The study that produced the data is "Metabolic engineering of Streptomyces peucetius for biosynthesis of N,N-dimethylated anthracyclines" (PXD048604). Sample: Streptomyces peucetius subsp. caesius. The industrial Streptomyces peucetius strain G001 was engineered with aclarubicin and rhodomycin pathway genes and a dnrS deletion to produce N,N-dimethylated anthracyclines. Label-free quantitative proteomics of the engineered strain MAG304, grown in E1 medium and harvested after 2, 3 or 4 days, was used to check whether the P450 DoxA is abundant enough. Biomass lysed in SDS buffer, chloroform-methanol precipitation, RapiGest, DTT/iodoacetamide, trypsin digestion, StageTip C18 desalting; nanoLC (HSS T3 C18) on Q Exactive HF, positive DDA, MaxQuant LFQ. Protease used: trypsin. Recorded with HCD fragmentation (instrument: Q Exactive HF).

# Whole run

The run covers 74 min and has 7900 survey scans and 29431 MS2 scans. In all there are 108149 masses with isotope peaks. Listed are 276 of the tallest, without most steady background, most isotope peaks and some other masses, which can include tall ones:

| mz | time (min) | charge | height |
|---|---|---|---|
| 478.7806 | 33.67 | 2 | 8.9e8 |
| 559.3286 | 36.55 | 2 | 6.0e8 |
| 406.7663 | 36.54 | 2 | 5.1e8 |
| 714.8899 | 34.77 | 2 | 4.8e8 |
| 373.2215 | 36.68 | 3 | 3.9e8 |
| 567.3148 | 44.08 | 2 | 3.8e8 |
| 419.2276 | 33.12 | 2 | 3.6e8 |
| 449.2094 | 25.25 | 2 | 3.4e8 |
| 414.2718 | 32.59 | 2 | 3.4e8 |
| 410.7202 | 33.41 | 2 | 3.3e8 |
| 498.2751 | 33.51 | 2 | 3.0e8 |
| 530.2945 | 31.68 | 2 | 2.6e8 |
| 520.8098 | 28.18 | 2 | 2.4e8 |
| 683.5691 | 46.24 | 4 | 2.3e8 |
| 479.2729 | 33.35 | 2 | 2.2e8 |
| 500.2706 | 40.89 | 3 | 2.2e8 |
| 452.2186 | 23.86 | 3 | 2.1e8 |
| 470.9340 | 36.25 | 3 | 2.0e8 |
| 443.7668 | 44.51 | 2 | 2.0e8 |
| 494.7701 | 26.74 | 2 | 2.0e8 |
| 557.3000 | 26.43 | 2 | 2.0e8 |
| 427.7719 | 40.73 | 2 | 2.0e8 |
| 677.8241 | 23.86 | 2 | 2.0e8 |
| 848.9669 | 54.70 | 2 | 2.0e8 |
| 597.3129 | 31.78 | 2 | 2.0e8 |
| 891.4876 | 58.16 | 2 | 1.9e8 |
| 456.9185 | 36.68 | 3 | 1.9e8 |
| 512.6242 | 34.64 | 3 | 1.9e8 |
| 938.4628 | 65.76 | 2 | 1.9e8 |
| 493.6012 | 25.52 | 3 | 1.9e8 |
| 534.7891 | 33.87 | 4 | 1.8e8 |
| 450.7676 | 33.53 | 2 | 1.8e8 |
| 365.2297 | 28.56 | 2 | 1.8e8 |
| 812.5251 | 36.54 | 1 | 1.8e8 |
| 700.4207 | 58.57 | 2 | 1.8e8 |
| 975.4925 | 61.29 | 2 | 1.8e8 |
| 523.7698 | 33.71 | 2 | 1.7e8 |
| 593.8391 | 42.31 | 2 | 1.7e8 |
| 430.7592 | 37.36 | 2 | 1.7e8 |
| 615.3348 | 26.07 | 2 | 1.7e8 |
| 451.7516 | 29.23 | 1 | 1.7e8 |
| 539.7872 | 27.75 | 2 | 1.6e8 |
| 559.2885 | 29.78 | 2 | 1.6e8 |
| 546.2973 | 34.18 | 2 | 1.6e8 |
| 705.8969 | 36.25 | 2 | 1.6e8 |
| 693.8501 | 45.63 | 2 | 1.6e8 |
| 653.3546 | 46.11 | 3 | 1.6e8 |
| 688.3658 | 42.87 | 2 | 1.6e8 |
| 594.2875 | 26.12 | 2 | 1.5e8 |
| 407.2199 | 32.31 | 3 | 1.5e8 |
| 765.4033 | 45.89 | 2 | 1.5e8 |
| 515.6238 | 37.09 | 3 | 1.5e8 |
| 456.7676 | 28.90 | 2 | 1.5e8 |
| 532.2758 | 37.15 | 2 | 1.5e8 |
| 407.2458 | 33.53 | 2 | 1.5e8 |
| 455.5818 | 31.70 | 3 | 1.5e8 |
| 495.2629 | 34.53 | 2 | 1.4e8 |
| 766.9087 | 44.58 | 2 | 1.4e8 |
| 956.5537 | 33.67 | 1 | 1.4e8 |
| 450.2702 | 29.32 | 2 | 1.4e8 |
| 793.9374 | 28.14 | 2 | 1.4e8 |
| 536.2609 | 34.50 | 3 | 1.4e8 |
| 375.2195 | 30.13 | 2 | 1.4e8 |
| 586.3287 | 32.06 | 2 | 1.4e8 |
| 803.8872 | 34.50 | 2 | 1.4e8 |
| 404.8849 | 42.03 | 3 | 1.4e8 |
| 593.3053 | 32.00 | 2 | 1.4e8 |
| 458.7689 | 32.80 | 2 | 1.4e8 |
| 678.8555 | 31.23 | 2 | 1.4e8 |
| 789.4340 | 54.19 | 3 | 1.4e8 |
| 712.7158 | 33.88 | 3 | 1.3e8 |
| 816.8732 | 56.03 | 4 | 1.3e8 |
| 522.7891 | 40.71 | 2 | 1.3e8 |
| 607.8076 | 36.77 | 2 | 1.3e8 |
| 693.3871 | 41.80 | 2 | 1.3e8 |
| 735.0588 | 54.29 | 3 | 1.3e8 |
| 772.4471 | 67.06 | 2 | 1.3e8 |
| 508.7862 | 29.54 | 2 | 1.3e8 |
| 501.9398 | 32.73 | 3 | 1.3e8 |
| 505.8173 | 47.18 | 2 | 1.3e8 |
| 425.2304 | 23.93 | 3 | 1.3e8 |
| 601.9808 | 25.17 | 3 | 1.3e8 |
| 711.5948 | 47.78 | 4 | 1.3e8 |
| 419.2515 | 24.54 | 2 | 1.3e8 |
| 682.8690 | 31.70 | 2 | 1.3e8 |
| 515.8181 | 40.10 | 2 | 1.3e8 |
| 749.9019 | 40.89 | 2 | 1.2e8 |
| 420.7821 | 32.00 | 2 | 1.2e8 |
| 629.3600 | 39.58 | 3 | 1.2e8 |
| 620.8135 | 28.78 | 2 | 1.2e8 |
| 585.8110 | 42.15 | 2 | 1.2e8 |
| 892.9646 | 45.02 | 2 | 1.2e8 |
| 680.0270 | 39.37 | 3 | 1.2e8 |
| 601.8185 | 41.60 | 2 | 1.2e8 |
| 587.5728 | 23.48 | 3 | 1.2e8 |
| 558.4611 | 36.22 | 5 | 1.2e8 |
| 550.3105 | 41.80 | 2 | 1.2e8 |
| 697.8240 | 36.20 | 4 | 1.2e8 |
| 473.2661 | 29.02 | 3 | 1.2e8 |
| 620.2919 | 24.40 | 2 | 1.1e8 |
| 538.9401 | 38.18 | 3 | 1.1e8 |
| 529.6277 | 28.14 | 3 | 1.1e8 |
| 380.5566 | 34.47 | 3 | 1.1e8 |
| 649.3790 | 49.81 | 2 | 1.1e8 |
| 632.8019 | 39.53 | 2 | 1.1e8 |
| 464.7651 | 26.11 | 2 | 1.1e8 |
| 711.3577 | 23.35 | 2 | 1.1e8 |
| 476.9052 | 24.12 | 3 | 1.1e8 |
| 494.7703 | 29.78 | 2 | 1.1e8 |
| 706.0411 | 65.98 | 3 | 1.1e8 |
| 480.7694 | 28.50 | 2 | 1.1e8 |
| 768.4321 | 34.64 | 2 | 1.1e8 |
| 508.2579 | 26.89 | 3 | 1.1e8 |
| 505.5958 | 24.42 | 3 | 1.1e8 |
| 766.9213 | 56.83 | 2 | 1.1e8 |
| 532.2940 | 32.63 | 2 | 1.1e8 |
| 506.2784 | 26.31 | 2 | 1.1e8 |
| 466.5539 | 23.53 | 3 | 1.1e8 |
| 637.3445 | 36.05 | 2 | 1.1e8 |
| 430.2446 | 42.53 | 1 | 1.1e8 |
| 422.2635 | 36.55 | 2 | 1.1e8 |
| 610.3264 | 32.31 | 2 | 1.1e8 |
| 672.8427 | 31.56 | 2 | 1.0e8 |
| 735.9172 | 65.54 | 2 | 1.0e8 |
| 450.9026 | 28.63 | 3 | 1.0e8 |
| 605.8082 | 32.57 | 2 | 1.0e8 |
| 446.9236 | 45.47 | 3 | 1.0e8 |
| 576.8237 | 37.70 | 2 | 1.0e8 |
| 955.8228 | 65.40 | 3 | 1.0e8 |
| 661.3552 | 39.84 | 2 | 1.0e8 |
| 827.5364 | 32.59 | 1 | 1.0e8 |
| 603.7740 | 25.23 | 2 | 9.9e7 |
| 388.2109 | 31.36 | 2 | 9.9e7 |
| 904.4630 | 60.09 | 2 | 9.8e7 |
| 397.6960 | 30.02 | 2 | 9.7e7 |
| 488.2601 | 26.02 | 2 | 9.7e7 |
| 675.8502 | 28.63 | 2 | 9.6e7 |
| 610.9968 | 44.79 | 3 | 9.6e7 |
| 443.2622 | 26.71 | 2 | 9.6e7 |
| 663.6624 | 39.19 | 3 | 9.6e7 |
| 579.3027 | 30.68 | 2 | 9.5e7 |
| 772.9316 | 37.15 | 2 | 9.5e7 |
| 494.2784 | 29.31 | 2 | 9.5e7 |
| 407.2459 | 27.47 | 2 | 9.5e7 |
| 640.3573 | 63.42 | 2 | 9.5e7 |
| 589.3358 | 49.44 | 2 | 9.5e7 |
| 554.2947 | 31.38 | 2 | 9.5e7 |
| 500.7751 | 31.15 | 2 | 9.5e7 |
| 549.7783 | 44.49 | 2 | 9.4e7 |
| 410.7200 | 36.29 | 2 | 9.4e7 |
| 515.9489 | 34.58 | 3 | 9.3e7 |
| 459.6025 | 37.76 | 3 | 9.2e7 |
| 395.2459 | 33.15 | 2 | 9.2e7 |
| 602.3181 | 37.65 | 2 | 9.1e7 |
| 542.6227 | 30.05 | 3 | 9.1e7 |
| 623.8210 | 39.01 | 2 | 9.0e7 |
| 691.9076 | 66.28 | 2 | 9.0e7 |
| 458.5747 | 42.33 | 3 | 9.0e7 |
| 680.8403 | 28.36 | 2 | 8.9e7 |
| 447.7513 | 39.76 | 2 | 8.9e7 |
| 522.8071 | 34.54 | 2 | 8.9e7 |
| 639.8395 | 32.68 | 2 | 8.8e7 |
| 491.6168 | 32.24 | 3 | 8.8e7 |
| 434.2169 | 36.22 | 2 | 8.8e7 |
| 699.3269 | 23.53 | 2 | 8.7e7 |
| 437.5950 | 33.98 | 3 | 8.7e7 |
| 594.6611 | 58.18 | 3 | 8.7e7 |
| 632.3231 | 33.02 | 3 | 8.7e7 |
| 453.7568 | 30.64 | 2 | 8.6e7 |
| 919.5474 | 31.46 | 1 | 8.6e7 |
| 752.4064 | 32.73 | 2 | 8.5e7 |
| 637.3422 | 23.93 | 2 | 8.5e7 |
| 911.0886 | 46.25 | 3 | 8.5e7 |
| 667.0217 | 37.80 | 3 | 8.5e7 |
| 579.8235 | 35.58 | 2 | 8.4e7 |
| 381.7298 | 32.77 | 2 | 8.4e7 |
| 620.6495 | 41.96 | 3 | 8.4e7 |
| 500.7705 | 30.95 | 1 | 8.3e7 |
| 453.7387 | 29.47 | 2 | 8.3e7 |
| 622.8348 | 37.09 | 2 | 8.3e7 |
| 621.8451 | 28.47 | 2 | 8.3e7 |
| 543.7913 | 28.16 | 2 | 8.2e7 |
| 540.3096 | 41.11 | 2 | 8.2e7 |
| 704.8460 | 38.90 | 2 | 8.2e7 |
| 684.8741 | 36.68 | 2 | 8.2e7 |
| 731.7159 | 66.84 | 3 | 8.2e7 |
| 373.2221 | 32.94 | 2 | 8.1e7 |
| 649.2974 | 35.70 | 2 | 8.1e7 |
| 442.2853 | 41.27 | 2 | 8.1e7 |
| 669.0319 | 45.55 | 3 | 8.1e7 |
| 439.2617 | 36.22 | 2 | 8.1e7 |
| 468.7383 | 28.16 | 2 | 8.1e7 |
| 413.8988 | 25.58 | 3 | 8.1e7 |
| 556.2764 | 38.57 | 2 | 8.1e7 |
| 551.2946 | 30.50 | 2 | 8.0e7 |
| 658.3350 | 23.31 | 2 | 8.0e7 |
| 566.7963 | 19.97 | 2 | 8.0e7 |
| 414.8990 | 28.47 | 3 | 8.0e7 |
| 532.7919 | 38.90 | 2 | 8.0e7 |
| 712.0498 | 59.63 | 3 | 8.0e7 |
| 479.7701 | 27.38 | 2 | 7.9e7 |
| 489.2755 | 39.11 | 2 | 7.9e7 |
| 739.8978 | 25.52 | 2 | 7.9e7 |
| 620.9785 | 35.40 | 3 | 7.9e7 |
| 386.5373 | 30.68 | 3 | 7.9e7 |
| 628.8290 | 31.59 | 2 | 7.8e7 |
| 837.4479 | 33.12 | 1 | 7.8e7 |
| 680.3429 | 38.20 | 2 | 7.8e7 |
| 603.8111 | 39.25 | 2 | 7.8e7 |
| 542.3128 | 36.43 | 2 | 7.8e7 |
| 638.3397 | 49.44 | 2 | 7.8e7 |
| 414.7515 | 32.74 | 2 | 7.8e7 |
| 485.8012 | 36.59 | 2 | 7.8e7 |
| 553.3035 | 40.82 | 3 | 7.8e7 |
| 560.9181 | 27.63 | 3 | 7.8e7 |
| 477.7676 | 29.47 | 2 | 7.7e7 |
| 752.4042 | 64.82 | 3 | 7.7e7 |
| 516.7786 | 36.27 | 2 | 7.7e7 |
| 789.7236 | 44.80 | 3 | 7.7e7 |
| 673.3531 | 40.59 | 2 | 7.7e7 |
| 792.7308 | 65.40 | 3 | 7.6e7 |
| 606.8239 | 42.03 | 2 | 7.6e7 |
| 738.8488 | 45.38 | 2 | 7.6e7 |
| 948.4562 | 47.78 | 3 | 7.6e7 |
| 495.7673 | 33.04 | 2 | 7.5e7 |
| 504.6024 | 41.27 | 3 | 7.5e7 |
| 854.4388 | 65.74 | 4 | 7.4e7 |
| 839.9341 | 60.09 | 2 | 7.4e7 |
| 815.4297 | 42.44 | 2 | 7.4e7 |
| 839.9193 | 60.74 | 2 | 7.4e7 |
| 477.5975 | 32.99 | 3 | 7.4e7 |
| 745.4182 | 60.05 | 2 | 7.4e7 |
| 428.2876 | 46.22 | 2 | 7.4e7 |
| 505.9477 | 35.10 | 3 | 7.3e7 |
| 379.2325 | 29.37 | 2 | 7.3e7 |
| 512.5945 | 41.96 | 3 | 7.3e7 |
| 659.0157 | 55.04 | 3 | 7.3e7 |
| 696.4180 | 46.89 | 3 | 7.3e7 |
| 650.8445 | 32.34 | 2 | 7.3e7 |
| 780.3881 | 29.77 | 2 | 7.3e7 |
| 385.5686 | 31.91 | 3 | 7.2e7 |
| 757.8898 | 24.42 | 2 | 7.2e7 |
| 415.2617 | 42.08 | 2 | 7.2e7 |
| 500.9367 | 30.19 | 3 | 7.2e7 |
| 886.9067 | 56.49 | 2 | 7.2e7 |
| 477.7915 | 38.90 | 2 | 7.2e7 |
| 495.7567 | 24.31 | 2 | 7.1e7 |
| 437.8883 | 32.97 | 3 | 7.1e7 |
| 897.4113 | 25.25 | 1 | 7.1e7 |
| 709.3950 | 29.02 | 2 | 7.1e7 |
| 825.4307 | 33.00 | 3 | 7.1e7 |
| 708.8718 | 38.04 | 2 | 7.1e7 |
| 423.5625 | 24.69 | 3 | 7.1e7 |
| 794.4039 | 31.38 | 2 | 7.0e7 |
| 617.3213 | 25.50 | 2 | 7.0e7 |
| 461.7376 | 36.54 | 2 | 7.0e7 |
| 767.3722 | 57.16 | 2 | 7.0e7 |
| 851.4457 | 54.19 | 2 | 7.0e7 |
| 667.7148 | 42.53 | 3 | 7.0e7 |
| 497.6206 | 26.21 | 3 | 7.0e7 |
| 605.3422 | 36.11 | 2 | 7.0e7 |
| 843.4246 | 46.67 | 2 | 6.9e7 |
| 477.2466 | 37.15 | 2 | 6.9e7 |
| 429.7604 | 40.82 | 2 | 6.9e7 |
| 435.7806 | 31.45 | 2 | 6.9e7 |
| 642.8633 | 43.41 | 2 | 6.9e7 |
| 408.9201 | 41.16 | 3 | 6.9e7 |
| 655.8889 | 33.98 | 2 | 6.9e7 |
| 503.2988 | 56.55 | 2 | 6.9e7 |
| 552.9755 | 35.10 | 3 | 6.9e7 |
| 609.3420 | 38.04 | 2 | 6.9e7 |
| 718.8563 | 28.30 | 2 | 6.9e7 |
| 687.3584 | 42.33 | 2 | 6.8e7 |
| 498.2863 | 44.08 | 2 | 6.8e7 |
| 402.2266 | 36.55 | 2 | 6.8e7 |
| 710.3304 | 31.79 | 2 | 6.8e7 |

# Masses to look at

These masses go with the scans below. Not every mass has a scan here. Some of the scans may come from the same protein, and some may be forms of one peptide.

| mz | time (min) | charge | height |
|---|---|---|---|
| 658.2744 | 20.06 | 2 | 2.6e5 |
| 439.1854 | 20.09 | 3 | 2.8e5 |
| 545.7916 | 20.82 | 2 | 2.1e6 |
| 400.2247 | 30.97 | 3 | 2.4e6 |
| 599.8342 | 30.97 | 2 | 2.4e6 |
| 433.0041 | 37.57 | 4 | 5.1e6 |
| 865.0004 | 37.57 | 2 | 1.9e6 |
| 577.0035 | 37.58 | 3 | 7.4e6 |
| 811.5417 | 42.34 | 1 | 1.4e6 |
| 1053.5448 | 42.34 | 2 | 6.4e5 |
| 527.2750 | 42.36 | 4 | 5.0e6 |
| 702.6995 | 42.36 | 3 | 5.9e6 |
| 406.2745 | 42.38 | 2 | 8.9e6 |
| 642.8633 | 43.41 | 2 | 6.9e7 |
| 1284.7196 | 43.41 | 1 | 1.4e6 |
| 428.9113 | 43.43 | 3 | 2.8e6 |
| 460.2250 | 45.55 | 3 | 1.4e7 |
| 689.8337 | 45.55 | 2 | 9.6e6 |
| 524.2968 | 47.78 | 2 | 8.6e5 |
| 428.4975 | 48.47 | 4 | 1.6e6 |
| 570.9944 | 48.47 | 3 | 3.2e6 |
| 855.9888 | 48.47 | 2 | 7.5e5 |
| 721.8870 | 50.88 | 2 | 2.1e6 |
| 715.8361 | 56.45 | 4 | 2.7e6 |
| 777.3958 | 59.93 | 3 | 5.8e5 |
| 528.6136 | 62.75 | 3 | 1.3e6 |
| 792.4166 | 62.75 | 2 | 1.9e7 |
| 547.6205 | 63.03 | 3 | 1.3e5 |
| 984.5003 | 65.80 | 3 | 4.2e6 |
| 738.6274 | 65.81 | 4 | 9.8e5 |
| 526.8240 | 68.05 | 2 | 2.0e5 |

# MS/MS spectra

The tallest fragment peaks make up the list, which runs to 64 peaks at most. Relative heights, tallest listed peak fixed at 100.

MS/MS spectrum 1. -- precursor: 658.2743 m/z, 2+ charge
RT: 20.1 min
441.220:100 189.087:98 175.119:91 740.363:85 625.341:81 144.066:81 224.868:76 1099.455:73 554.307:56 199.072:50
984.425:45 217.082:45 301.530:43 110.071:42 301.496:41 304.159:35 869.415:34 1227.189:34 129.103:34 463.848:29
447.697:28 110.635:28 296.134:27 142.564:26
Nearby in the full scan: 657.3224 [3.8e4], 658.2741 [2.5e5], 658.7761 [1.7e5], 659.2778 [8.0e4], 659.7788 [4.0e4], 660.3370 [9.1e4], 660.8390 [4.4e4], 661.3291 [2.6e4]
Interpretation: DTDDEDALHER, 0.99
Protein: Phosphoribosylglycinamide formyltransferase (purN, A0ABY6IAF8)
Peak annotations: 110.071: imm. H | 175.119: y1 | 189.087: a2 | 199.072: b2-H2O | 217.082: b2 | 304.159: y2 | 441.220: y3 | 554.307: y4 | 625.341: y5 | 740.363: y6 | 869.415: y7 | 984.425: y8 | 1099.455: y9

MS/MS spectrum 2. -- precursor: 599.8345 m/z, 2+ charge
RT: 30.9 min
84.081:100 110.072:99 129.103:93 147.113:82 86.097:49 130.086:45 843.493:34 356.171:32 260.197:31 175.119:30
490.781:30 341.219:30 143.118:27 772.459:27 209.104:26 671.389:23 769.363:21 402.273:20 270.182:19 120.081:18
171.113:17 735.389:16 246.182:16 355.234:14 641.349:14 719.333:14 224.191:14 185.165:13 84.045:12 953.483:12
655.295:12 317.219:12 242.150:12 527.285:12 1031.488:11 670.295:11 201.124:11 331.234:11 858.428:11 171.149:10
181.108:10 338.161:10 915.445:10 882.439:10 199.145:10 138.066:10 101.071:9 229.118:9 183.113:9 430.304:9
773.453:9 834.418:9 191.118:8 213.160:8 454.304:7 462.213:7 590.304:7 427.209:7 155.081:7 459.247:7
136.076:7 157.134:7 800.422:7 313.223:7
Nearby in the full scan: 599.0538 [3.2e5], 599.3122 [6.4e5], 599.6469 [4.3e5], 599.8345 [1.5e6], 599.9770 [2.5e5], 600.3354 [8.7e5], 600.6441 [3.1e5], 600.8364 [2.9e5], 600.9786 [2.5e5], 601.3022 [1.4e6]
Interpretation: FAHAGGEVLAVK, 0.99
Peak annotations: 84.045: imm. E-H2O | 84.081: imm. K-NH3 | 86.097: imm. L/I | 110.072: imm. H | 120.081: imm. F | 129.103: y1-H2O | 130.086: y1-NH3 | 143.118: int. AV-CO | 147.113: y1 | 171.113: int. AV | 181.108: int. AH-CO | 185.165: int. VL-CO | 191.118: a2 | 201.124: int. EV-CO | 209.104: int. AH | 213.160: int. VL | 229.118: int. EV | 246.182: y2 | 317.219: y3 | 338.161: b3-H2O | 356.171: b3 | 427.209: b4 | 430.304: y4 | 490.781: y10++ | 670.295: b7 | 769.363: b8 | 772.459: y8 | 843.493: y9 | 882.439: b9 | 953.483: b10

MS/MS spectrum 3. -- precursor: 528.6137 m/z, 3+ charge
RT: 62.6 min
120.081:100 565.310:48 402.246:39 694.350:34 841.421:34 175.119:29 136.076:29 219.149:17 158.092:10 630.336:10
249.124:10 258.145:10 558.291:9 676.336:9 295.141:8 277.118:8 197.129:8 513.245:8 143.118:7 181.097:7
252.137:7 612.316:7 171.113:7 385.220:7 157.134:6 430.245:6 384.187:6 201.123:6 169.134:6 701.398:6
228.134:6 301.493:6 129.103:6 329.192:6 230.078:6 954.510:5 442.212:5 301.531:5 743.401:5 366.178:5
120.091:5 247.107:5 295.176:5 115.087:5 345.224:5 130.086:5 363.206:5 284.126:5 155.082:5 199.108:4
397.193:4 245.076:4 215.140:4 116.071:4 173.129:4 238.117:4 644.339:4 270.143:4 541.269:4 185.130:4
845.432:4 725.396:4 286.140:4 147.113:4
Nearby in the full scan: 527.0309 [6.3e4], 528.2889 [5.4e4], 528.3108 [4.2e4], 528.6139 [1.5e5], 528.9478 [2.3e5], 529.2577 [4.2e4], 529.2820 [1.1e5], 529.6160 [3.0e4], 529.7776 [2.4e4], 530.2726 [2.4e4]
Interpretation: VFGGPTALFEYGGLR, 0.99
Peak annotations: 120.081: imm. F | 136.076: imm. Y | 143.118: int. GL-CO | 155.082: int. GP | 157.134: int. AL-CO | 158.092: y1-NH3 | 171.113: int. GL | 175.119: y1 | 181.097: int. PT-H2O | 185.130: int. AL | 199.108: int. PT | 219.149: a2 | 228.134: int. GGL | 249.124: int. FE-CO | 270.143: int. PTA | 277.118: int. FE | 345.224: y3 | 385.220: y4-NH3 | 402.246: y4 | 541.269: b6-H2O | 565.310: y5 | 612.316: y11++ | 676.336: y6-H2O | 694.350: y6 | 725.396: b8-H2O | 743.401: b8 | 841.421: y7 | 954.510: y8

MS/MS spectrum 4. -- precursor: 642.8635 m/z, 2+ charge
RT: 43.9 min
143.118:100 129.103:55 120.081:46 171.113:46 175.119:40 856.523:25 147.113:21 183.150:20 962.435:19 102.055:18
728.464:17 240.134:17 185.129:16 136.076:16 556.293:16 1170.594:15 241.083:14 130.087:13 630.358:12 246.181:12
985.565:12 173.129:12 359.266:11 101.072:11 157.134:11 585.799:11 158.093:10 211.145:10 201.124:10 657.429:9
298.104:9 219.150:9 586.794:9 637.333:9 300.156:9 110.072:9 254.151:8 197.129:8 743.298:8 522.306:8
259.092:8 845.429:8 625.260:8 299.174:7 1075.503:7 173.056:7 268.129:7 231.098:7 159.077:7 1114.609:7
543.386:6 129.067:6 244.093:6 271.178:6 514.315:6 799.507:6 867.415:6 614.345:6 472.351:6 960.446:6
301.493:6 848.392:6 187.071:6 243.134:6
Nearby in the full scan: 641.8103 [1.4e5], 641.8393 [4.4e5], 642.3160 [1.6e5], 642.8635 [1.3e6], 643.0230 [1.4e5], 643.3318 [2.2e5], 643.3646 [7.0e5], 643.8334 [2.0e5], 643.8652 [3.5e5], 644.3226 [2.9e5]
Interpretation: GIEEGAANALLVK, 0.99
Peak annotations: 102.055: imm. E | 129.103: y1-H2O | 130.087: y1-NH3 | 143.118: a2 | 147.113: y1 | 171.113: b2 | 246.181: y2 | 299.174: int. NAL | 300.156: b3 | 359.266: y3 | 472.351: y4 | 543.386: y5 | 614.345: y12++ | 657.429: y6 | 728.464: y7 | 799.507: y8 | 856.523: y9 | 985.565: y10 | 1114.609: y11

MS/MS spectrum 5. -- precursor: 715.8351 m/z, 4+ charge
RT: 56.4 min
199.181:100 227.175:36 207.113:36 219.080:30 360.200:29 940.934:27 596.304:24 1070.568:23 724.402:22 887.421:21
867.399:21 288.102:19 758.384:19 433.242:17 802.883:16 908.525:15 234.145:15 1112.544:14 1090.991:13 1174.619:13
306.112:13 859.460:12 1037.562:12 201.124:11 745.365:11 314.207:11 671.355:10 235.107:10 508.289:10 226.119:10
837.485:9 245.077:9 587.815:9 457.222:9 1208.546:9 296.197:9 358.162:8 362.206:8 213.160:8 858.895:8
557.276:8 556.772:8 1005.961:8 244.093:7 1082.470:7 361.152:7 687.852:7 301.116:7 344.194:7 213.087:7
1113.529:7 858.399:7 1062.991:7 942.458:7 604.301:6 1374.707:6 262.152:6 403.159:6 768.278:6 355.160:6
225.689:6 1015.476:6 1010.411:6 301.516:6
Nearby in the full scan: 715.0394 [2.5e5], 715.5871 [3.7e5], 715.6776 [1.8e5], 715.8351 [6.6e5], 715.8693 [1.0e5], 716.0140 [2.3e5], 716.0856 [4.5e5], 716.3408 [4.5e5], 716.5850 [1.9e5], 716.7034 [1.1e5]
Interpretation: unassigned

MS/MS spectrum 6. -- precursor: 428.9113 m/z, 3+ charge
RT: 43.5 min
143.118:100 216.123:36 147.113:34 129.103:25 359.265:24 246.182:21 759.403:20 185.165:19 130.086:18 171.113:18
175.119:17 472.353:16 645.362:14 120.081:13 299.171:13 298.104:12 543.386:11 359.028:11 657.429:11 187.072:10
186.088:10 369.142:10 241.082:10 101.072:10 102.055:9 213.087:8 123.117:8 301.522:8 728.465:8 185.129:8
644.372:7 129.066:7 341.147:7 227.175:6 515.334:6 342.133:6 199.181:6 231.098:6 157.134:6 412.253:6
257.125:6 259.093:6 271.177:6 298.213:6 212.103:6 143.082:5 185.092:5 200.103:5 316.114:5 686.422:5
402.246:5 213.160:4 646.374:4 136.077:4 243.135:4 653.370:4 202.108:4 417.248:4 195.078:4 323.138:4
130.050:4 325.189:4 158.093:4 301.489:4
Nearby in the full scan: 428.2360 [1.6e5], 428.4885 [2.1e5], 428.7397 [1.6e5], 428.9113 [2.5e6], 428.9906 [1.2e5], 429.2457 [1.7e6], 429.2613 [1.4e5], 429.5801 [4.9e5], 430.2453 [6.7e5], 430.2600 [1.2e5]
Same neutral mass as scan 4, in a different charge state and at about the same time. Recurring here: that scan's b2, y1, y2, y3, y4, y5, y6 and y7.
Interpretation: GIEEGAANALLVK, 0.99
Peak annotations: 102.055: imm. E | 129.103: y1-H2O | 130.086: y1-NH3 | 143.118: a2 | 147.113: y1 | 171.113: b2 | 200.103: int. GAA | 246.182: y2 | 257.125: int. AAN | 298.104: int. EEG-H2O | 298.213: int. ALL | 299.171: int. NAL | 316.114: int. EEG | 359.265: y3 | 412.253: int. NALL | 472.353: y4 | 543.386: y5 | 657.429: y6 | 728.465: y7

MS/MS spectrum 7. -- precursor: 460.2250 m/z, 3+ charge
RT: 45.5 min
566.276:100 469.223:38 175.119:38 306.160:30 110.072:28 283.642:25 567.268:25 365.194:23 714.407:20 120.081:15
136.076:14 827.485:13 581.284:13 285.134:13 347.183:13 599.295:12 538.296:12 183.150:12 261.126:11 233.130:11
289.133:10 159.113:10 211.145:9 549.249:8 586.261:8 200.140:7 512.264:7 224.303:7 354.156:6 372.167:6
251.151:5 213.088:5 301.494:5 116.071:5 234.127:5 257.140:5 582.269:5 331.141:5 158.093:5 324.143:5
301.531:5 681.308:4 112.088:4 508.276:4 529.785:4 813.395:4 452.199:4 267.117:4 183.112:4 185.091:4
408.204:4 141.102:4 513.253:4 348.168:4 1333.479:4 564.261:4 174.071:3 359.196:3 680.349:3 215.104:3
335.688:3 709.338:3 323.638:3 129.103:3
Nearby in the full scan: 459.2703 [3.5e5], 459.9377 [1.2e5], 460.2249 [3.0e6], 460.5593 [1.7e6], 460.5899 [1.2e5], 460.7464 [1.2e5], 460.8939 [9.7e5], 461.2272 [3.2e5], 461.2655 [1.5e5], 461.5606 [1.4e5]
Interpretation: NLHFSVDPYMR, 0.99
Peak annotations: 110.072: imm. H | 112.088: imm. R-NH3 | 120.081: imm. F | 136.076: imm. Y | 158.093: y1-NH3 | 175.119: y1 | 185.091: int. DP-CO | 200.140: a2 | 213.088: int. DP | 215.104: int. VD | 233.130: int. PY-CO | 251.151: int. LH | 257.140: int. HF-CO | 261.126: int. PY | 283.642: y4++ | 285.134: int. HF | 289.133: y2-NH3 | 306.160: y2 | 347.183: b3-H2O | 348.168: b3-NH3 | 354.156: int. HFS-H2O | 365.194: b3 | 372.167: int. HFS | 452.199: y3-NH3 | 469.223: y3 | 512.264: b4 | 549.249: y4-NH3 | 566.276: y4 | 567.268: y9-H2O++ | 581.284: b5-H2O | 582.269: b5-NH3 | 599.295: b5 | 680.349: b6-H2O | 681.308: y5 | 813.395: b7

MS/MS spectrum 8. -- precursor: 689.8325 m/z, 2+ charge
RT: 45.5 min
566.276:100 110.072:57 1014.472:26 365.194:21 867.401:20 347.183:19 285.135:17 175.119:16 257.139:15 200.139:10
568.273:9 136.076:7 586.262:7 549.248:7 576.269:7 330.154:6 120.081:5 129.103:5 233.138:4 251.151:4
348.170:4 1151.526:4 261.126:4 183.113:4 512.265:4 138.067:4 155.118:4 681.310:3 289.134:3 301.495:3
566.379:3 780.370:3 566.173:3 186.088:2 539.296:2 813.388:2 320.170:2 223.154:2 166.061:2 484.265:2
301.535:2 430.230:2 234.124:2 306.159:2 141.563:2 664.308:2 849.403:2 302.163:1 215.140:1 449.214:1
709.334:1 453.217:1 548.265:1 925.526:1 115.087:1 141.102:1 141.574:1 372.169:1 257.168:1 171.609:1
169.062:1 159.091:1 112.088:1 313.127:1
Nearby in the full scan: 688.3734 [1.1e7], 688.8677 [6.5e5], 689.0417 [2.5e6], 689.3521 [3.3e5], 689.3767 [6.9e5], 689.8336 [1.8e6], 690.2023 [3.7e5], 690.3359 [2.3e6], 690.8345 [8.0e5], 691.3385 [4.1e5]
Same neutral mass as scan 7, at another charge and at about the same time. Recurring here: scan 7's b3, b4, b7, y1, y2 and y4.
Interpretation: NLHFSVDPYMR, 0.99
Peak annotations: 110.072: imm. H | 112.088: imm. R-NH3 | 120.081: imm. F | 136.076: imm. Y | 175.119: y1 | 200.139: a2 | 223.154: int. LH-CO | 251.151: int. LH | 257.139: int. HF-CO | 261.126: int. PY | 285.135: int. HF | 289.134: y2-NH3 | 306.159: y2 | 347.183: b3-H2O | 348.170: b3-NH3 | 365.194: b3 | 372.169: int. HFS | 484.265: a4 | 512.265: b4 | 548.265: y4-H2O | 549.248: y4-NH3 | 566.276: y4 | 576.269: y9++ | 780.370: y6 | 813.388: b7 | 867.401: y7 | 1014.472: y8 | 1151.526: y9

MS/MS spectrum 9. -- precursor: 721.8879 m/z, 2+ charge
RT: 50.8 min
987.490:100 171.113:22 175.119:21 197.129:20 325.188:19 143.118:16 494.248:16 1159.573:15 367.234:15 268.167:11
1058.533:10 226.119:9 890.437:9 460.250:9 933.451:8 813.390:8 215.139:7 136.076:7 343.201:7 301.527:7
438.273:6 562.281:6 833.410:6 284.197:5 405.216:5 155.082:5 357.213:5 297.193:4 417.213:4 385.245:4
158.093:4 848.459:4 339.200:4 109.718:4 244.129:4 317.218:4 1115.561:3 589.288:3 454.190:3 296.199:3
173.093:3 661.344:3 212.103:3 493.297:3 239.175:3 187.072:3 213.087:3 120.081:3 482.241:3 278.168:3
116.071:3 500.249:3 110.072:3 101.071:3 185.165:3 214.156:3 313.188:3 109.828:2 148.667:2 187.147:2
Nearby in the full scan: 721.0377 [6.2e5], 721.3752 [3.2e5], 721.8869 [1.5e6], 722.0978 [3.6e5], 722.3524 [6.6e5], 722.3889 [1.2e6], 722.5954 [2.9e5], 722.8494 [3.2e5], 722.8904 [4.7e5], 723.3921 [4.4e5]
Interpretation: AVITAPGPFEGLDR, 0.99
Peak annotations: 120.081: imm. F | 143.118: a2 | 155.082: int. PG | 158.093: y1-NH3 | 171.113: b2 | 173.093: int. TA | 175.119: y1 | 187.072: int. EG | 197.129: int. IT-H2O | 215.139: int. IT | 226.119: int. APG | 284.197: b3 | 367.234: b4-H2O | 385.245: b4 | 417.213: y7++ | 438.273: b5-H2O | 460.250: y4 | 494.248: y9++ | 589.288: y5 | 833.410: y7 | 890.437: y8 | 987.490: y9 | 1058.533: y10 | 1159.573: y11

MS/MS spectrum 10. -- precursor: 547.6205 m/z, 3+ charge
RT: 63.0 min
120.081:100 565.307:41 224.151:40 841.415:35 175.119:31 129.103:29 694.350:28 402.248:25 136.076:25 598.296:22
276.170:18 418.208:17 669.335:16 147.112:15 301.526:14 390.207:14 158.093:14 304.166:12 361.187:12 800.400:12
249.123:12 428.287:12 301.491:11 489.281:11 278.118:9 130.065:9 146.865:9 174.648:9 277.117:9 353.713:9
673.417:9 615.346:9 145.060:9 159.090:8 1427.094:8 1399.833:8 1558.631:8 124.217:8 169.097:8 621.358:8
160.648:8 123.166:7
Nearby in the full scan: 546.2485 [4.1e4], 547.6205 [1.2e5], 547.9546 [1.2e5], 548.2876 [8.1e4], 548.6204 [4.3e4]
Compared with scan 3, the neutral mass is about 57.02 Da heavier. Recurring here: that scan's y1, y4, y5, y6 and y7.
Interpretation: (+57.02)-VFGGPTALFEYGGLR, 0.70 or something else, 0.30
Peak annotations: 120.081: imm. F | 129.103: a1 | 136.076: imm. Y | 158.093: y1-NH3 | 175.119: y1 | 249.123: int. FE-CO | 276.170: a2 | 277.117: int. FE | 304.166: b2 | 361.187: b3 | 402.248: y4 | 418.208: b4 | 565.307: y5 | 598.296: b6-H2O | 669.335: y13++ | 694.350: y6 | 841.415: y7

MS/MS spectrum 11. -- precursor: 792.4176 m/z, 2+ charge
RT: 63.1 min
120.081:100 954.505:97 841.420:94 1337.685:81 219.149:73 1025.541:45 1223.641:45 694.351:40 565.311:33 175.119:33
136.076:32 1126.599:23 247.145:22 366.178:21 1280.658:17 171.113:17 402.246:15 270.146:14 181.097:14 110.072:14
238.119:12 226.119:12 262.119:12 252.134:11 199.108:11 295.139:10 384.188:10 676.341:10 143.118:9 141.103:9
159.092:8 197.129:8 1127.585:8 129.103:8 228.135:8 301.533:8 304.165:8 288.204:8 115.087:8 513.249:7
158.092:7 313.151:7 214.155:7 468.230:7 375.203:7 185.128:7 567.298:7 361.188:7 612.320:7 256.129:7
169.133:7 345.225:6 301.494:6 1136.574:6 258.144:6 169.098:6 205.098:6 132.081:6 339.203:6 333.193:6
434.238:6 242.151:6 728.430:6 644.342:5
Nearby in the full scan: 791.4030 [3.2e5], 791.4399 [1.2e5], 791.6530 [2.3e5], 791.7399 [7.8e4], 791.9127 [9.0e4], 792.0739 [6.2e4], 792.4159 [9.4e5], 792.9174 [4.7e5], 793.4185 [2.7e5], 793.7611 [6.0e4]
Same neutral mass as scan 3, at another charge and at about the same time. Shared peaks include that scan's y1, y3, y4, y5, y6, y7, y8 and y11++.
Interpretation: VFGGPTALFEYGGLR, 0.99
Peak annotations: 120.081: imm. F | 136.076: imm. Y | 143.118: int. GL-CO | 158.092: y1-NH3 | 171.113: int. GL | 175.119: y1 | 181.097: int. PT-H2O | 185.128: int. AL | 199.108: int. PT | 205.098: int. FG | 219.149: a2 | 228.135: int. GGL | 238.119: int. GPT-H2O | 247.145: b2 | 252.134: int. PTA-H2O | 256.129: int. GPT | 262.119: int. FGG | 270.146: int. PTA | 288.204: y2 | 304.165: b3 | 313.151: int. GGPT | 333.193: a4 | 345.225: y3 | 361.188: b4 | 402.246: y4 | 565.311: y5 | 612.320: y11++ | 676.341: y6-H2O | 694.351: y6 | 841.420: y7 | 954.505: y8 | 1025.541: y9 | 1126.599: y10 | 1223.641: y11 | 1280.658: y12 | 1337.685: y13

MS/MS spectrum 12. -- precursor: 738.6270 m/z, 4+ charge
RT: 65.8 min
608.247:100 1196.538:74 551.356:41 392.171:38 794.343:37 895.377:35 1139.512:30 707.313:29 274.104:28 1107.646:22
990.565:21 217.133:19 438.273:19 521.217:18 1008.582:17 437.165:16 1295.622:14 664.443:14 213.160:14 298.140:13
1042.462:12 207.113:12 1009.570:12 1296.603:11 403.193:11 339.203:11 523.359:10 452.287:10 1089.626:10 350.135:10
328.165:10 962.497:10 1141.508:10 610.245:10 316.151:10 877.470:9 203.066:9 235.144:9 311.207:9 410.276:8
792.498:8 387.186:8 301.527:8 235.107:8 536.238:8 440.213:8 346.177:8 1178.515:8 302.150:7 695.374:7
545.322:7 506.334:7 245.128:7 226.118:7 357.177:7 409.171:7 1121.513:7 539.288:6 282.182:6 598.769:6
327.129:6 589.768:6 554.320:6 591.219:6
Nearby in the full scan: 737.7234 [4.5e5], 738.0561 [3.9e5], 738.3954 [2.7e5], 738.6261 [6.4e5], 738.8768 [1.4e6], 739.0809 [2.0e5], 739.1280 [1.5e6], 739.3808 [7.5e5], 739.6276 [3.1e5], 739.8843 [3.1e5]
Interpretation: IVGPAIIGADTVISDAYVGPFTSVSEGC(+57.02)R, 0.99
Peak annotations: 203.066: int. SD | 207.113: int. AY-CO | 213.160: b2 | 217.133: int. PF-CO | 226.118: int. GPA | 235.107: int. AY | 245.128: int. PF | 274.104: int. SDA | 282.182: int. PAI | 298.140: int. DTV-H2O | 302.150: int. GPF | 316.151: int. DTV | 328.165: int. PFT-H2O | 339.203: int. GPAI | 346.177: int. PFT | 350.135: int. DAY | 357.177: int. IGAD | 387.186: int. ADTV | 392.171: y3 | 410.276: a5 | 437.165: int. SDAY | 438.273: b5 | 452.287: int. PAIIG | 521.217: y4 | 523.359: a6 | 551.356: b6 | 589.768: y11-H2O++ | 591.219: y5-NH3 | 598.769: y11++ | 608.247: y5 | 664.443: b7 | 707.313: y6 | 792.498: b9 | 794.343: y7 | 895.377: y8 | 990.565: b11-H2O | 1008.582: b11 | 1042.462: y9 | 1089.626: b12-H2O | 1107.646: b12 | 1121.513: y10-H2O | 1139.512: y10 | 1178.515: y11-H2O | 1196.538: y11 | 1295.622: y12

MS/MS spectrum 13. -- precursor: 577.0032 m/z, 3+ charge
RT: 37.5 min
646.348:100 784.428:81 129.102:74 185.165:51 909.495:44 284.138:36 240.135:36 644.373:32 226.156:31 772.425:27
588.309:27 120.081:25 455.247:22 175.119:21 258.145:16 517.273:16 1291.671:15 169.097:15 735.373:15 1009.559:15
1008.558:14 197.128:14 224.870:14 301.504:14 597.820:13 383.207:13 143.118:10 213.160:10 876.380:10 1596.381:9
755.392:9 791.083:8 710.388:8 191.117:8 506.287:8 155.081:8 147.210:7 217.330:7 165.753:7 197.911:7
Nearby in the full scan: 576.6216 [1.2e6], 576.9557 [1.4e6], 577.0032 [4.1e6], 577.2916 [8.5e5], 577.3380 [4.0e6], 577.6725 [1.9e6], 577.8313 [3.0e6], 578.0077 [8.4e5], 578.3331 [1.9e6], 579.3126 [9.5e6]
Interpretation: IVPKPWVHQGELAVR, 0.99
Peak annotations: 175.119: y1 | 185.165: a2 | 197.128: int. VP | 213.160: b2 | 226.156: int. PK | 284.138: int. PW | 383.207: int. PWV | 455.247: y8++ | 506.287: y13+++ | 597.820: y10++ | 644.373: y6 | 646.348: y11++ | 710.388: y12++ | 755.392: y7-NH3 | 772.425: y7 | 909.495: y8 | 1008.558: y9 | 1009.559: y9 13C | 1291.671: y11

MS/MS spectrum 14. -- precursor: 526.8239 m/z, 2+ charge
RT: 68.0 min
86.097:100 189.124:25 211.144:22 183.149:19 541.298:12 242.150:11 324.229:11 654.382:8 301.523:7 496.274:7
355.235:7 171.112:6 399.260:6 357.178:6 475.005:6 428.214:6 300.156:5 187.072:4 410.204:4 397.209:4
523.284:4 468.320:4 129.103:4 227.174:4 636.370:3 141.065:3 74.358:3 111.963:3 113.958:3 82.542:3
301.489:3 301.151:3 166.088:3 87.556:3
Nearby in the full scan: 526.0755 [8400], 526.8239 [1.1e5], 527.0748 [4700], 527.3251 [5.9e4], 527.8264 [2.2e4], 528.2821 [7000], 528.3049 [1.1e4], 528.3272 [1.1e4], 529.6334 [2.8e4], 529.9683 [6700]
Interpretation: ADLGALLPILG, 0.99
Protein: Maleylpyruvate isomerase family mycothiol-dependent enzyme (OGH68_17475, A0ABY6I8S2)
Peak annotations: 86.097: imm. L/I | 171.112: y2-H2O | 183.149: int. LP-CO | 187.072: b2 | 189.124: y2 | 211.144: int. LP | 227.174: int. LL | 242.150: int. LGA | 300.156: b3 | 324.229: int. LLP | 355.235: int. LGAL | 357.178: b4 | 399.260: y4 | 410.204: b5-H2O | 428.214: b5 | 523.284: b6-H2O | 541.298: b6 | 636.370: b7-H2O | 654.382: b7

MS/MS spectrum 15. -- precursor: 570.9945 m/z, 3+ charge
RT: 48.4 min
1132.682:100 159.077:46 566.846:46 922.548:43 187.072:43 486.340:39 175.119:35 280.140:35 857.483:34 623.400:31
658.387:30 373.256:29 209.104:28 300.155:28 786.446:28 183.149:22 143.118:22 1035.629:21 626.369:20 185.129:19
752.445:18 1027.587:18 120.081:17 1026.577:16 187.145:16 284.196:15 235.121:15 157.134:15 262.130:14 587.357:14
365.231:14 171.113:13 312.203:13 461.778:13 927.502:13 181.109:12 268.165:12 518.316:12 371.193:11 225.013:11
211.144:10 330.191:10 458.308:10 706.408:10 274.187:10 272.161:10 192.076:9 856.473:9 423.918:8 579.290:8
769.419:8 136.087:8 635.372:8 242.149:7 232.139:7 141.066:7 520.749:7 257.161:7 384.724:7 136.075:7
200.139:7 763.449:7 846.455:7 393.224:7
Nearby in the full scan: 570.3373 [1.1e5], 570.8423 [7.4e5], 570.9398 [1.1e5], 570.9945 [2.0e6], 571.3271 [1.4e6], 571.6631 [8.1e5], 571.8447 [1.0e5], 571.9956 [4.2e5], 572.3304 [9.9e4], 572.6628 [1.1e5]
Interpretation: DALAAHPLGLEHLVVR, 0.99
Peak annotations: 157.134: int. AL-CO | 159.077: a2 | 175.119: y1 | 181.109: int. AH-CO | 183.149: int. PL-CO | 185.129: int. AL | 187.072: b2 | 209.104: int. AH | 211.144: int. PL | 235.121: int. HP | 257.161: y2-NH3 | 268.165: int. PLG | 272.161: a3 | 274.187: y2 | 280.140: int. AAH | 300.155: b3 | 312.203: y5++ | 371.193: b4 | 373.256: y3 | 393.224: int. LAAH | 461.778: y8++ | 486.340: y4 | 518.316: y9++ | 566.846: y10++ | 579.290: b6 | 623.400: y5 | 626.369: y11-H2O++ | 635.372: y11++ | 706.408: y13++ | 752.445: y6 | 846.455: b9 | 922.548: y8 | 1035.629: y9 | 1132.682: y10
Likely interfering peptide: LGLAQAELLGR, charge 2, m/z 570.84; its peaks: 171.113: b2 | 232.139: y2 | 284.196: b3 | 458.308: y4 | 658.387: y6 | 786.446: y7 | 857.483: y8 | 1027.587: y10

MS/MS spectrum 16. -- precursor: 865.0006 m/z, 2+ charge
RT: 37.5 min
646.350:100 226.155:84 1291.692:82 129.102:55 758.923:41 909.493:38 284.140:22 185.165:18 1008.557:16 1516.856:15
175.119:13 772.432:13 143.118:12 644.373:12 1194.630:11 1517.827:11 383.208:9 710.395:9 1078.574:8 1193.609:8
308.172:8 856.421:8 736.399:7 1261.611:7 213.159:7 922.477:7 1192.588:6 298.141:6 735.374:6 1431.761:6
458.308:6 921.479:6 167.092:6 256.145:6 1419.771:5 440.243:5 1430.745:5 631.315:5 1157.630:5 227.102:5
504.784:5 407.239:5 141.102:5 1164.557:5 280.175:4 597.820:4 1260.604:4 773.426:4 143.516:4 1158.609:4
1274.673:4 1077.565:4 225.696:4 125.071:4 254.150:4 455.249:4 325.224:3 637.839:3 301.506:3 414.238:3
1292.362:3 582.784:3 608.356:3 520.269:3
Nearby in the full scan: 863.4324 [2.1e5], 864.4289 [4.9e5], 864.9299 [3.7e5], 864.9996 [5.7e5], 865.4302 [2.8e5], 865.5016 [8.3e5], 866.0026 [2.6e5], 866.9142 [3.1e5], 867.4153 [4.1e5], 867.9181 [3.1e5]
Same neutral mass as scan 13, at another charge and at about the same time. The peaks in common include that scan's y7, y8, y8++, y9, y10++, y11, y11++ and y12++.
Interpretation: IVPKPWVHQGELAVR, 0.99
Peak annotations: 175.119: y1 | 185.165: a2 | 213.159: b2 | 226.155: int. PK | 256.145: int. PW-CO | 284.140: int. PW | 325.224: int. VPK | 383.208: int. PWV | 455.249: y8++ | 458.308: y4 | 504.784: y9++ | 520.269: int. PWVH | 597.820: y10++ | 608.356: int. PKPWV | 637.839: y11-NH3++ | 644.373: y6 | 646.350: y11++ | 710.395: y12++ | 758.923: y13++ | 772.432: y7 | 909.493: y8 | 1008.557: y9 | 1194.630: y10 | 1274.673: y11-NH3 | 1291.692: y11 | 1419.771: y12

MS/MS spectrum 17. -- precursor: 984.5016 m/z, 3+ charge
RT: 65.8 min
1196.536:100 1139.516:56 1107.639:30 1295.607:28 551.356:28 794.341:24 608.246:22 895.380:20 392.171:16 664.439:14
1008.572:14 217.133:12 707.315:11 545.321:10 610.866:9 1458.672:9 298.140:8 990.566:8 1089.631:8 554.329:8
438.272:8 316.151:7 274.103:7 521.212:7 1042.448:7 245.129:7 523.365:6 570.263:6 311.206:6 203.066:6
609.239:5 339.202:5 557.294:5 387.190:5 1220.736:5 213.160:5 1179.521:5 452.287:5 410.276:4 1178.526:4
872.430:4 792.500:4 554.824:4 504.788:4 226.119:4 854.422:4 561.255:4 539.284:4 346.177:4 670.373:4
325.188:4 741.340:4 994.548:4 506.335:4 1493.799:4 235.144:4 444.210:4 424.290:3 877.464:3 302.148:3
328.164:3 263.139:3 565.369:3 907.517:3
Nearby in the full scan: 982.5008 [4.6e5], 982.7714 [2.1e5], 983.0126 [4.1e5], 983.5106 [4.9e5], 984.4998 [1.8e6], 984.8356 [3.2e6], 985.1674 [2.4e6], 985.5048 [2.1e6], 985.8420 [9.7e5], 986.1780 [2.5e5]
The same neutral mass as scan 12, at another charge and at about the same time. Recurring here: scan 12's y3, y4, y5, y6, y7, y10, y11 and y12.
Interpretation: IVGPAIIGADTVISDAYVGPFTSVSEGC(+57.02)R, 0.99
Peak annotations: 203.066: int. SD | 213.160: b2 | 217.133: int. PF-CO | 226.119: int. GPA | 235.144: int. YV-CO | 245.129: int. PF | 263.139: int. YV | 274.103: int. SDA | 298.140: int. DTV-H2O | 302.148: int. GPF | 316.151: int. DTV | 325.188: int. VGPA | 328.164: int. PFT-H2O | 339.202: int. GPAI | 346.177: int. PFT | 387.190: int. ADTV | 392.171: y3 | 410.276: a5 | 438.272: b5 | 452.287: int. PAIIG | 521.212: y4 | 551.356: b6 | 561.255: y10-H2O++ | 570.263: y10++ | 608.246: y5 | 664.439: b7 | 707.315: y6 | 792.500: b9 | 794.341: y7 | 907.517: b10 | 990.566: b11-H2O | 1008.572: b11 | 1089.631: b12-H2O | 1107.639: b12 | 1139.516: y10 | 1178.526: y11-H2O | 1179.521: y11-NH3 | 1196.536: y11 | 1220.736: b13 | 1295.607: y12 | 1458.672: y13

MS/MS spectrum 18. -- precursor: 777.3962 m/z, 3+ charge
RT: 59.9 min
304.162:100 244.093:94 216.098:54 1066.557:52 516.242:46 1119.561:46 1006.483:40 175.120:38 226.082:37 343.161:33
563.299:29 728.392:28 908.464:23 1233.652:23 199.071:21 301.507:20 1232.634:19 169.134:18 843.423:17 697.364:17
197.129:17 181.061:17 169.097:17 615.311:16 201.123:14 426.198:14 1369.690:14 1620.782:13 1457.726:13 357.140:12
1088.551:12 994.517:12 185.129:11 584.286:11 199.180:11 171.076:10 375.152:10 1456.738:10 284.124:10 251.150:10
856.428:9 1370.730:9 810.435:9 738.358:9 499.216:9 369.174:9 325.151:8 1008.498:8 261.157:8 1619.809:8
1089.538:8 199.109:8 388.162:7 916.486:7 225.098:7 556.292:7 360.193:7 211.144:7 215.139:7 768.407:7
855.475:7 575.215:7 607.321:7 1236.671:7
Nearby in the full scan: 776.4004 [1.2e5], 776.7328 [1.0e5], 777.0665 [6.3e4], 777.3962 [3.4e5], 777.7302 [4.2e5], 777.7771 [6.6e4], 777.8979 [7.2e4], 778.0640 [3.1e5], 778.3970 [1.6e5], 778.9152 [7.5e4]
Interpretation: NEVTAPVYSHLIYDIVPDER, 0.99
Peak annotations: 169.097: int. AP | 169.134: int. PV-CO | 175.120: y1 | 197.129: int. PV | 201.123: int. VT | 216.098: a2 | 225.098: int. SH | 226.082: b2-H2O | 244.093: b2 | 251.150: int. HL | 304.162: y2 | 325.151: b3-H2O | 343.161: b3 | 360.193: int. PVY | 388.162: int. YSH | 426.198: b4-H2O | 499.216: y4-NH3 | 516.242: y4 | 584.286: int. PVYSH | 615.311: y5 | 697.364: int. PVYSHL | 728.392: y6 | 843.423: y7 | 856.428: b8-H2O | 908.464: y15++ | 994.517: y17++ | 1006.483: y8 | 1119.561: y9 | 1232.634: y10 | 1456.738: y12 | 1619.809: y13

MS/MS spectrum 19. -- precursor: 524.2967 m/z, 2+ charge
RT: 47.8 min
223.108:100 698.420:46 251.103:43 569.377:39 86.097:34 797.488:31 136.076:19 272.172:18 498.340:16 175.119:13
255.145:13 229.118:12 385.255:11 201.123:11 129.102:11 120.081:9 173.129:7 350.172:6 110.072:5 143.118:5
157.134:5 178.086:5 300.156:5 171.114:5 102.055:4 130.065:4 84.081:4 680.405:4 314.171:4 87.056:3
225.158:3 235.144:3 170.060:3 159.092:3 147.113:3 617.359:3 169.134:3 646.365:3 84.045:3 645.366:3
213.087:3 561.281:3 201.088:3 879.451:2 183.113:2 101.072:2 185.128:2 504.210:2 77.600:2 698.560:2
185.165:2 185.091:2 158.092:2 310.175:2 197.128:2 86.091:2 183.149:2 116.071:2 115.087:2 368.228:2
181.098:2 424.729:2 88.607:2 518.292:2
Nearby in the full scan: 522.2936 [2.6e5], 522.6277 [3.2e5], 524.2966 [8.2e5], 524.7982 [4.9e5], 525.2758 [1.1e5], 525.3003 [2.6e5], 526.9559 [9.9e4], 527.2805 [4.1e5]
Interpretation: SYVEALLPR, 0.99
Peak annotations: 84.045: imm. E-H2O | 86.097: imm. L/I | 102.055: imm. E | 136.076: imm. Y | 157.134: int. AL-CO | 158.092: y1-NH3 | 175.119: y1 | 185.128: int. AL | 201.088: int. EA | 201.123: int. VE-CO | 223.108: a2 | 229.118: int. VE | 251.103: b2 | 255.145: y2-NH3 | 272.172: y2 | 300.156: int. VEA | 314.171: int. EAL | 350.172: b3 | 368.228: y3-NH3 | 385.255: y3 | 498.340: y4 | 569.377: y5 | 680.405: y6-H2O | 698.420: y6 | 797.488: y7

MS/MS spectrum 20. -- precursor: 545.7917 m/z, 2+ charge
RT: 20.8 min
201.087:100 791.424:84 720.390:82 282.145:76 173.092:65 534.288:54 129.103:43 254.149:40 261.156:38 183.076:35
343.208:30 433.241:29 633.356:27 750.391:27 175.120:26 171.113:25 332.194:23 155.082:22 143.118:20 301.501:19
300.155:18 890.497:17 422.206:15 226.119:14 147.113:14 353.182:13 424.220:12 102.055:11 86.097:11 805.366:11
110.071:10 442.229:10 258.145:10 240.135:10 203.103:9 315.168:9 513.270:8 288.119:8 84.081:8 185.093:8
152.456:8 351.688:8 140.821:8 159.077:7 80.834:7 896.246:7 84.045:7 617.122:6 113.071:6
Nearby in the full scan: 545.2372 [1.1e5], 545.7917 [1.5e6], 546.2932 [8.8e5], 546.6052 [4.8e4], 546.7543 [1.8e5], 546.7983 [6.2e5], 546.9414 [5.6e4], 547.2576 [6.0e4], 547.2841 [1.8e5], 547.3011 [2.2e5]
Interpretation: EAVASVTTANK, 0.99
Peak annotations: 84.045: imm. E-H2O | 84.081: imm. K-NH3 | 102.055: a1 | 129.103: y1-H2O | 143.118: int. AV-CO | 147.113: y1 | 159.077: int. AS | 171.113: int. AV | 173.092: a2 | 183.076: b2-H2O | 185.093: int. TT-H2O | 201.087: b2 | 203.103: int. TT | 240.135: int. VAS-H2O | 258.145: int. VAS | 261.156: y2 | 282.145: b3-H2O | 300.155: b3 | 315.168: y3-NH3 | 332.194: y3 | 353.182: b4-H2O | 433.241: y4 | 534.288: y5 | 633.356: y6 | 720.390: y7 | 791.424: y8 | 890.497: y9

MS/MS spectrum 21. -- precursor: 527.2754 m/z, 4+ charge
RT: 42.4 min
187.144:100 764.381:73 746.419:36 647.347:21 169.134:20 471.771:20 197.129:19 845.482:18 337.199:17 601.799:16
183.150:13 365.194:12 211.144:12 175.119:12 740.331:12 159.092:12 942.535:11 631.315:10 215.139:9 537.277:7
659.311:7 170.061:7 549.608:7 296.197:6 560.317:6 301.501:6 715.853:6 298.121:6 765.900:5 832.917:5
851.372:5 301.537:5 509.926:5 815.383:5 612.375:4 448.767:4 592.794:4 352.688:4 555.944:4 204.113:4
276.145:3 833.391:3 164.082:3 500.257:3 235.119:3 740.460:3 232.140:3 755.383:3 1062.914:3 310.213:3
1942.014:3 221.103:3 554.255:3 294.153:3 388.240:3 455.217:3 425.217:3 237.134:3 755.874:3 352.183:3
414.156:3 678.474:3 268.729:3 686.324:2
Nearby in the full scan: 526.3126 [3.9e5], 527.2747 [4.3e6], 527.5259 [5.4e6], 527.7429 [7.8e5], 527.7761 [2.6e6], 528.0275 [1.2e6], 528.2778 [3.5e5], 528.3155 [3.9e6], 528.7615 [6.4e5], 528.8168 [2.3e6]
Interpretation: TIAGVHPIDEGAIEWEGRR, 0.99
Peak annotations: 159.092: imm. W | 175.119: y1 | 183.150: int. PI-CO | 187.144: a2 | 197.129: b2-H2O | 211.144: int. PI | 215.139: b2 | 235.119: int. HP | 237.134: int. VH | 352.183: y5++ | 365.194: int. AGVH | 388.240: y3 | 500.257: y4-NH3 | 509.926: y13+++ | 537.277: y9++ | 592.794: y10-H2O++ | 601.799: y10++ | 631.315: y17+++ | 659.311: y11++ | 715.853: y12++ | 755.383: y13-H2O++ | 755.874: y13-NH3++ | 764.381: y13++ | 815.383: y6-NH3 | 832.917: y14++

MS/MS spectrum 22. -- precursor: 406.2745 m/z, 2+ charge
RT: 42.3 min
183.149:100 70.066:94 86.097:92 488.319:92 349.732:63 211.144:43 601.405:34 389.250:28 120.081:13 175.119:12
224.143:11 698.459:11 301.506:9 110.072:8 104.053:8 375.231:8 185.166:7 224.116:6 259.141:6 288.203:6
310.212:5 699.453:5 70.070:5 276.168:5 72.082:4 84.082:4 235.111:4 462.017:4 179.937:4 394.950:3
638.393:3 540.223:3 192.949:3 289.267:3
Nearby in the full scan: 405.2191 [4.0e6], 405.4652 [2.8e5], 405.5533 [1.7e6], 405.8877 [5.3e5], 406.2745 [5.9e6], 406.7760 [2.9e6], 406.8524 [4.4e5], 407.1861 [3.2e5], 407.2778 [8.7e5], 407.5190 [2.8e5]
Interpretation: LPIVLTR, 0.99
Peak annotations: 70.066: imm. P | 72.082: imm. V | 86.097: imm. L/I | 175.119: y1 | 183.149: a2 | 211.144: b2 | 259.141: y2-NH3 | 276.168: y2 | 310.212: int. PIV | 349.732: y6++ | 389.250: y3 | 488.319: y4 | 601.405: y5 | 698.459: y6

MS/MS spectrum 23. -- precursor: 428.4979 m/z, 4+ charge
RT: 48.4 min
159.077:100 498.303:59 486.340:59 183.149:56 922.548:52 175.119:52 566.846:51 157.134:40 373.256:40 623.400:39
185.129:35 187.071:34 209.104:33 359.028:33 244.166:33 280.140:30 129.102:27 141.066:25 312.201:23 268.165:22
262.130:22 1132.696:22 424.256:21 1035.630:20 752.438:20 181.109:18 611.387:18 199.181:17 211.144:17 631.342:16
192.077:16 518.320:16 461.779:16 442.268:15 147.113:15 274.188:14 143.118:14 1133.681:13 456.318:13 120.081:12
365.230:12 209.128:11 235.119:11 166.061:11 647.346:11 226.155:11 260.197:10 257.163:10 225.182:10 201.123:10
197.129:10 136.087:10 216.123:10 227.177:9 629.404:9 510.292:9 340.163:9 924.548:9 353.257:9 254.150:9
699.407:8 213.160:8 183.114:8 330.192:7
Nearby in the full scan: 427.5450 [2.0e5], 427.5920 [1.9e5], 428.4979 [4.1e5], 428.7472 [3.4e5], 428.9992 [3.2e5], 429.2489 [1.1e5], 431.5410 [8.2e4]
The same neutral mass as scan 15, in a different charge state and at about the same time. Recurring here: scan 15's y5, y5++, y6, y8, y8++, y9, y9++ and y10++.
Interpretation: DALAAHPLGLEHLVVR, 0.99
Peak annotations: 157.134: int. AL-CO | 159.077: a2 | 175.119: y1 | 181.109: int. AH-CO | 183.149: int. PL-CO | 185.129: int. AL | 187.071: b2 | 209.104: int. AH | 211.144: int. PL | 213.160: int. LV | 235.119: int. HP | 257.163: y2-NH3 | 268.165: int. PLG | 274.188: y2 | 280.140: int. AAH | 312.201: y5++ | 373.256: y3 | 461.779: y8++ | 486.340: y4 | 510.292: int. PLGLE | 518.320: y9++ | 566.846: y10++ | 623.400: y5 | 752.438: y6 | 922.548: y8 | 1035.630: y9

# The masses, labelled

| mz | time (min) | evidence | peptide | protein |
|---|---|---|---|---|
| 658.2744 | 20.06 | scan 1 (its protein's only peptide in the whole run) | DTDDEDALHER | purN (rests on one peptide) |
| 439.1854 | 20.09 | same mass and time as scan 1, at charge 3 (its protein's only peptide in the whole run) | DTDDEDALHER | purN (rests on one peptide) |
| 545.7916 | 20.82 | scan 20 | EAVASVTTANK | - |
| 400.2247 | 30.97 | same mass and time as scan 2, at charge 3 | FAHAGGEVLAVK | - |
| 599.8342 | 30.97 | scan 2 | FAHAGGEVLAVK | - |
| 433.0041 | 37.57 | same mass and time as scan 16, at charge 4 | IVPKPWVHQGELAVR | - |
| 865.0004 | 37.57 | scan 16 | IVPKPWVHQGELAVR | - |
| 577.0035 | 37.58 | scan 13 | IVPKPWVHQGELAVR | - |
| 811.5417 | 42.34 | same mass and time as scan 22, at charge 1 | LPIVLTR | - |
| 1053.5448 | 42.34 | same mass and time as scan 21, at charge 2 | TIAGVHPIDEGAIEWEGRR | - |
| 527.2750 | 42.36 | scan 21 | TIAGVHPIDEGAIEWEGRR | - |
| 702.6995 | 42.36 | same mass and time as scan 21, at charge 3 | TIAGVHPIDEGAIEWEGRR | - |
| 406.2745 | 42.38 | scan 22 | LPIVLTR | - |
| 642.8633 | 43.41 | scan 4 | GIEEGAANALLVK | - |
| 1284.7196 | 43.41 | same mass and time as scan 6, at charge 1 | GIEEGAANALLVK | - |
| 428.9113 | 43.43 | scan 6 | GIEEGAANALLVK | - |
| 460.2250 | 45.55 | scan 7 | NLHFSVDPYMR | - |
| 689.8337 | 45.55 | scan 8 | NLHFSVDPYMR | - |
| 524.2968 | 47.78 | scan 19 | SYVEALLPR | - |
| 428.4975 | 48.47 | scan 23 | DALAAHPLGLEHLVVR | - |
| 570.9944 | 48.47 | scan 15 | DALAAHPLGLEHLVVR | - |
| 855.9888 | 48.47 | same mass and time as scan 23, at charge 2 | DALAAHPLGLEHLVVR | - |
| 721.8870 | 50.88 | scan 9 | AVITAPGPFEGLDR | - |
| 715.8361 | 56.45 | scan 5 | no label | - |
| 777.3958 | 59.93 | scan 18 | NEVTAPVYSHLIYDIVPDER | - |
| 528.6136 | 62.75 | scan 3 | VFGGPTALFEYGGLR | - |
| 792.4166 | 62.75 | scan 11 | VFGGPTALFEYGGLR | - |
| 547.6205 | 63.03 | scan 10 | (+57.02)-VFGGPTALFEYGGLR (uncertain) | - |
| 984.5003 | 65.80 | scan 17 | IVGPAIIGADTVISDAYVGPFTSVSEGC(+57.02)R | - |
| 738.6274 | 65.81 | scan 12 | IVGPAIIGADTVISDAYVGPFTSVSEGC(+57.02)R | - |
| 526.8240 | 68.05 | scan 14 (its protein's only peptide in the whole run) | ADLGALLPILG | Maleylpyruvate isomerase family mycothiol-dependent enzyme (A0ABY6I8S2) (rests on one peptide) |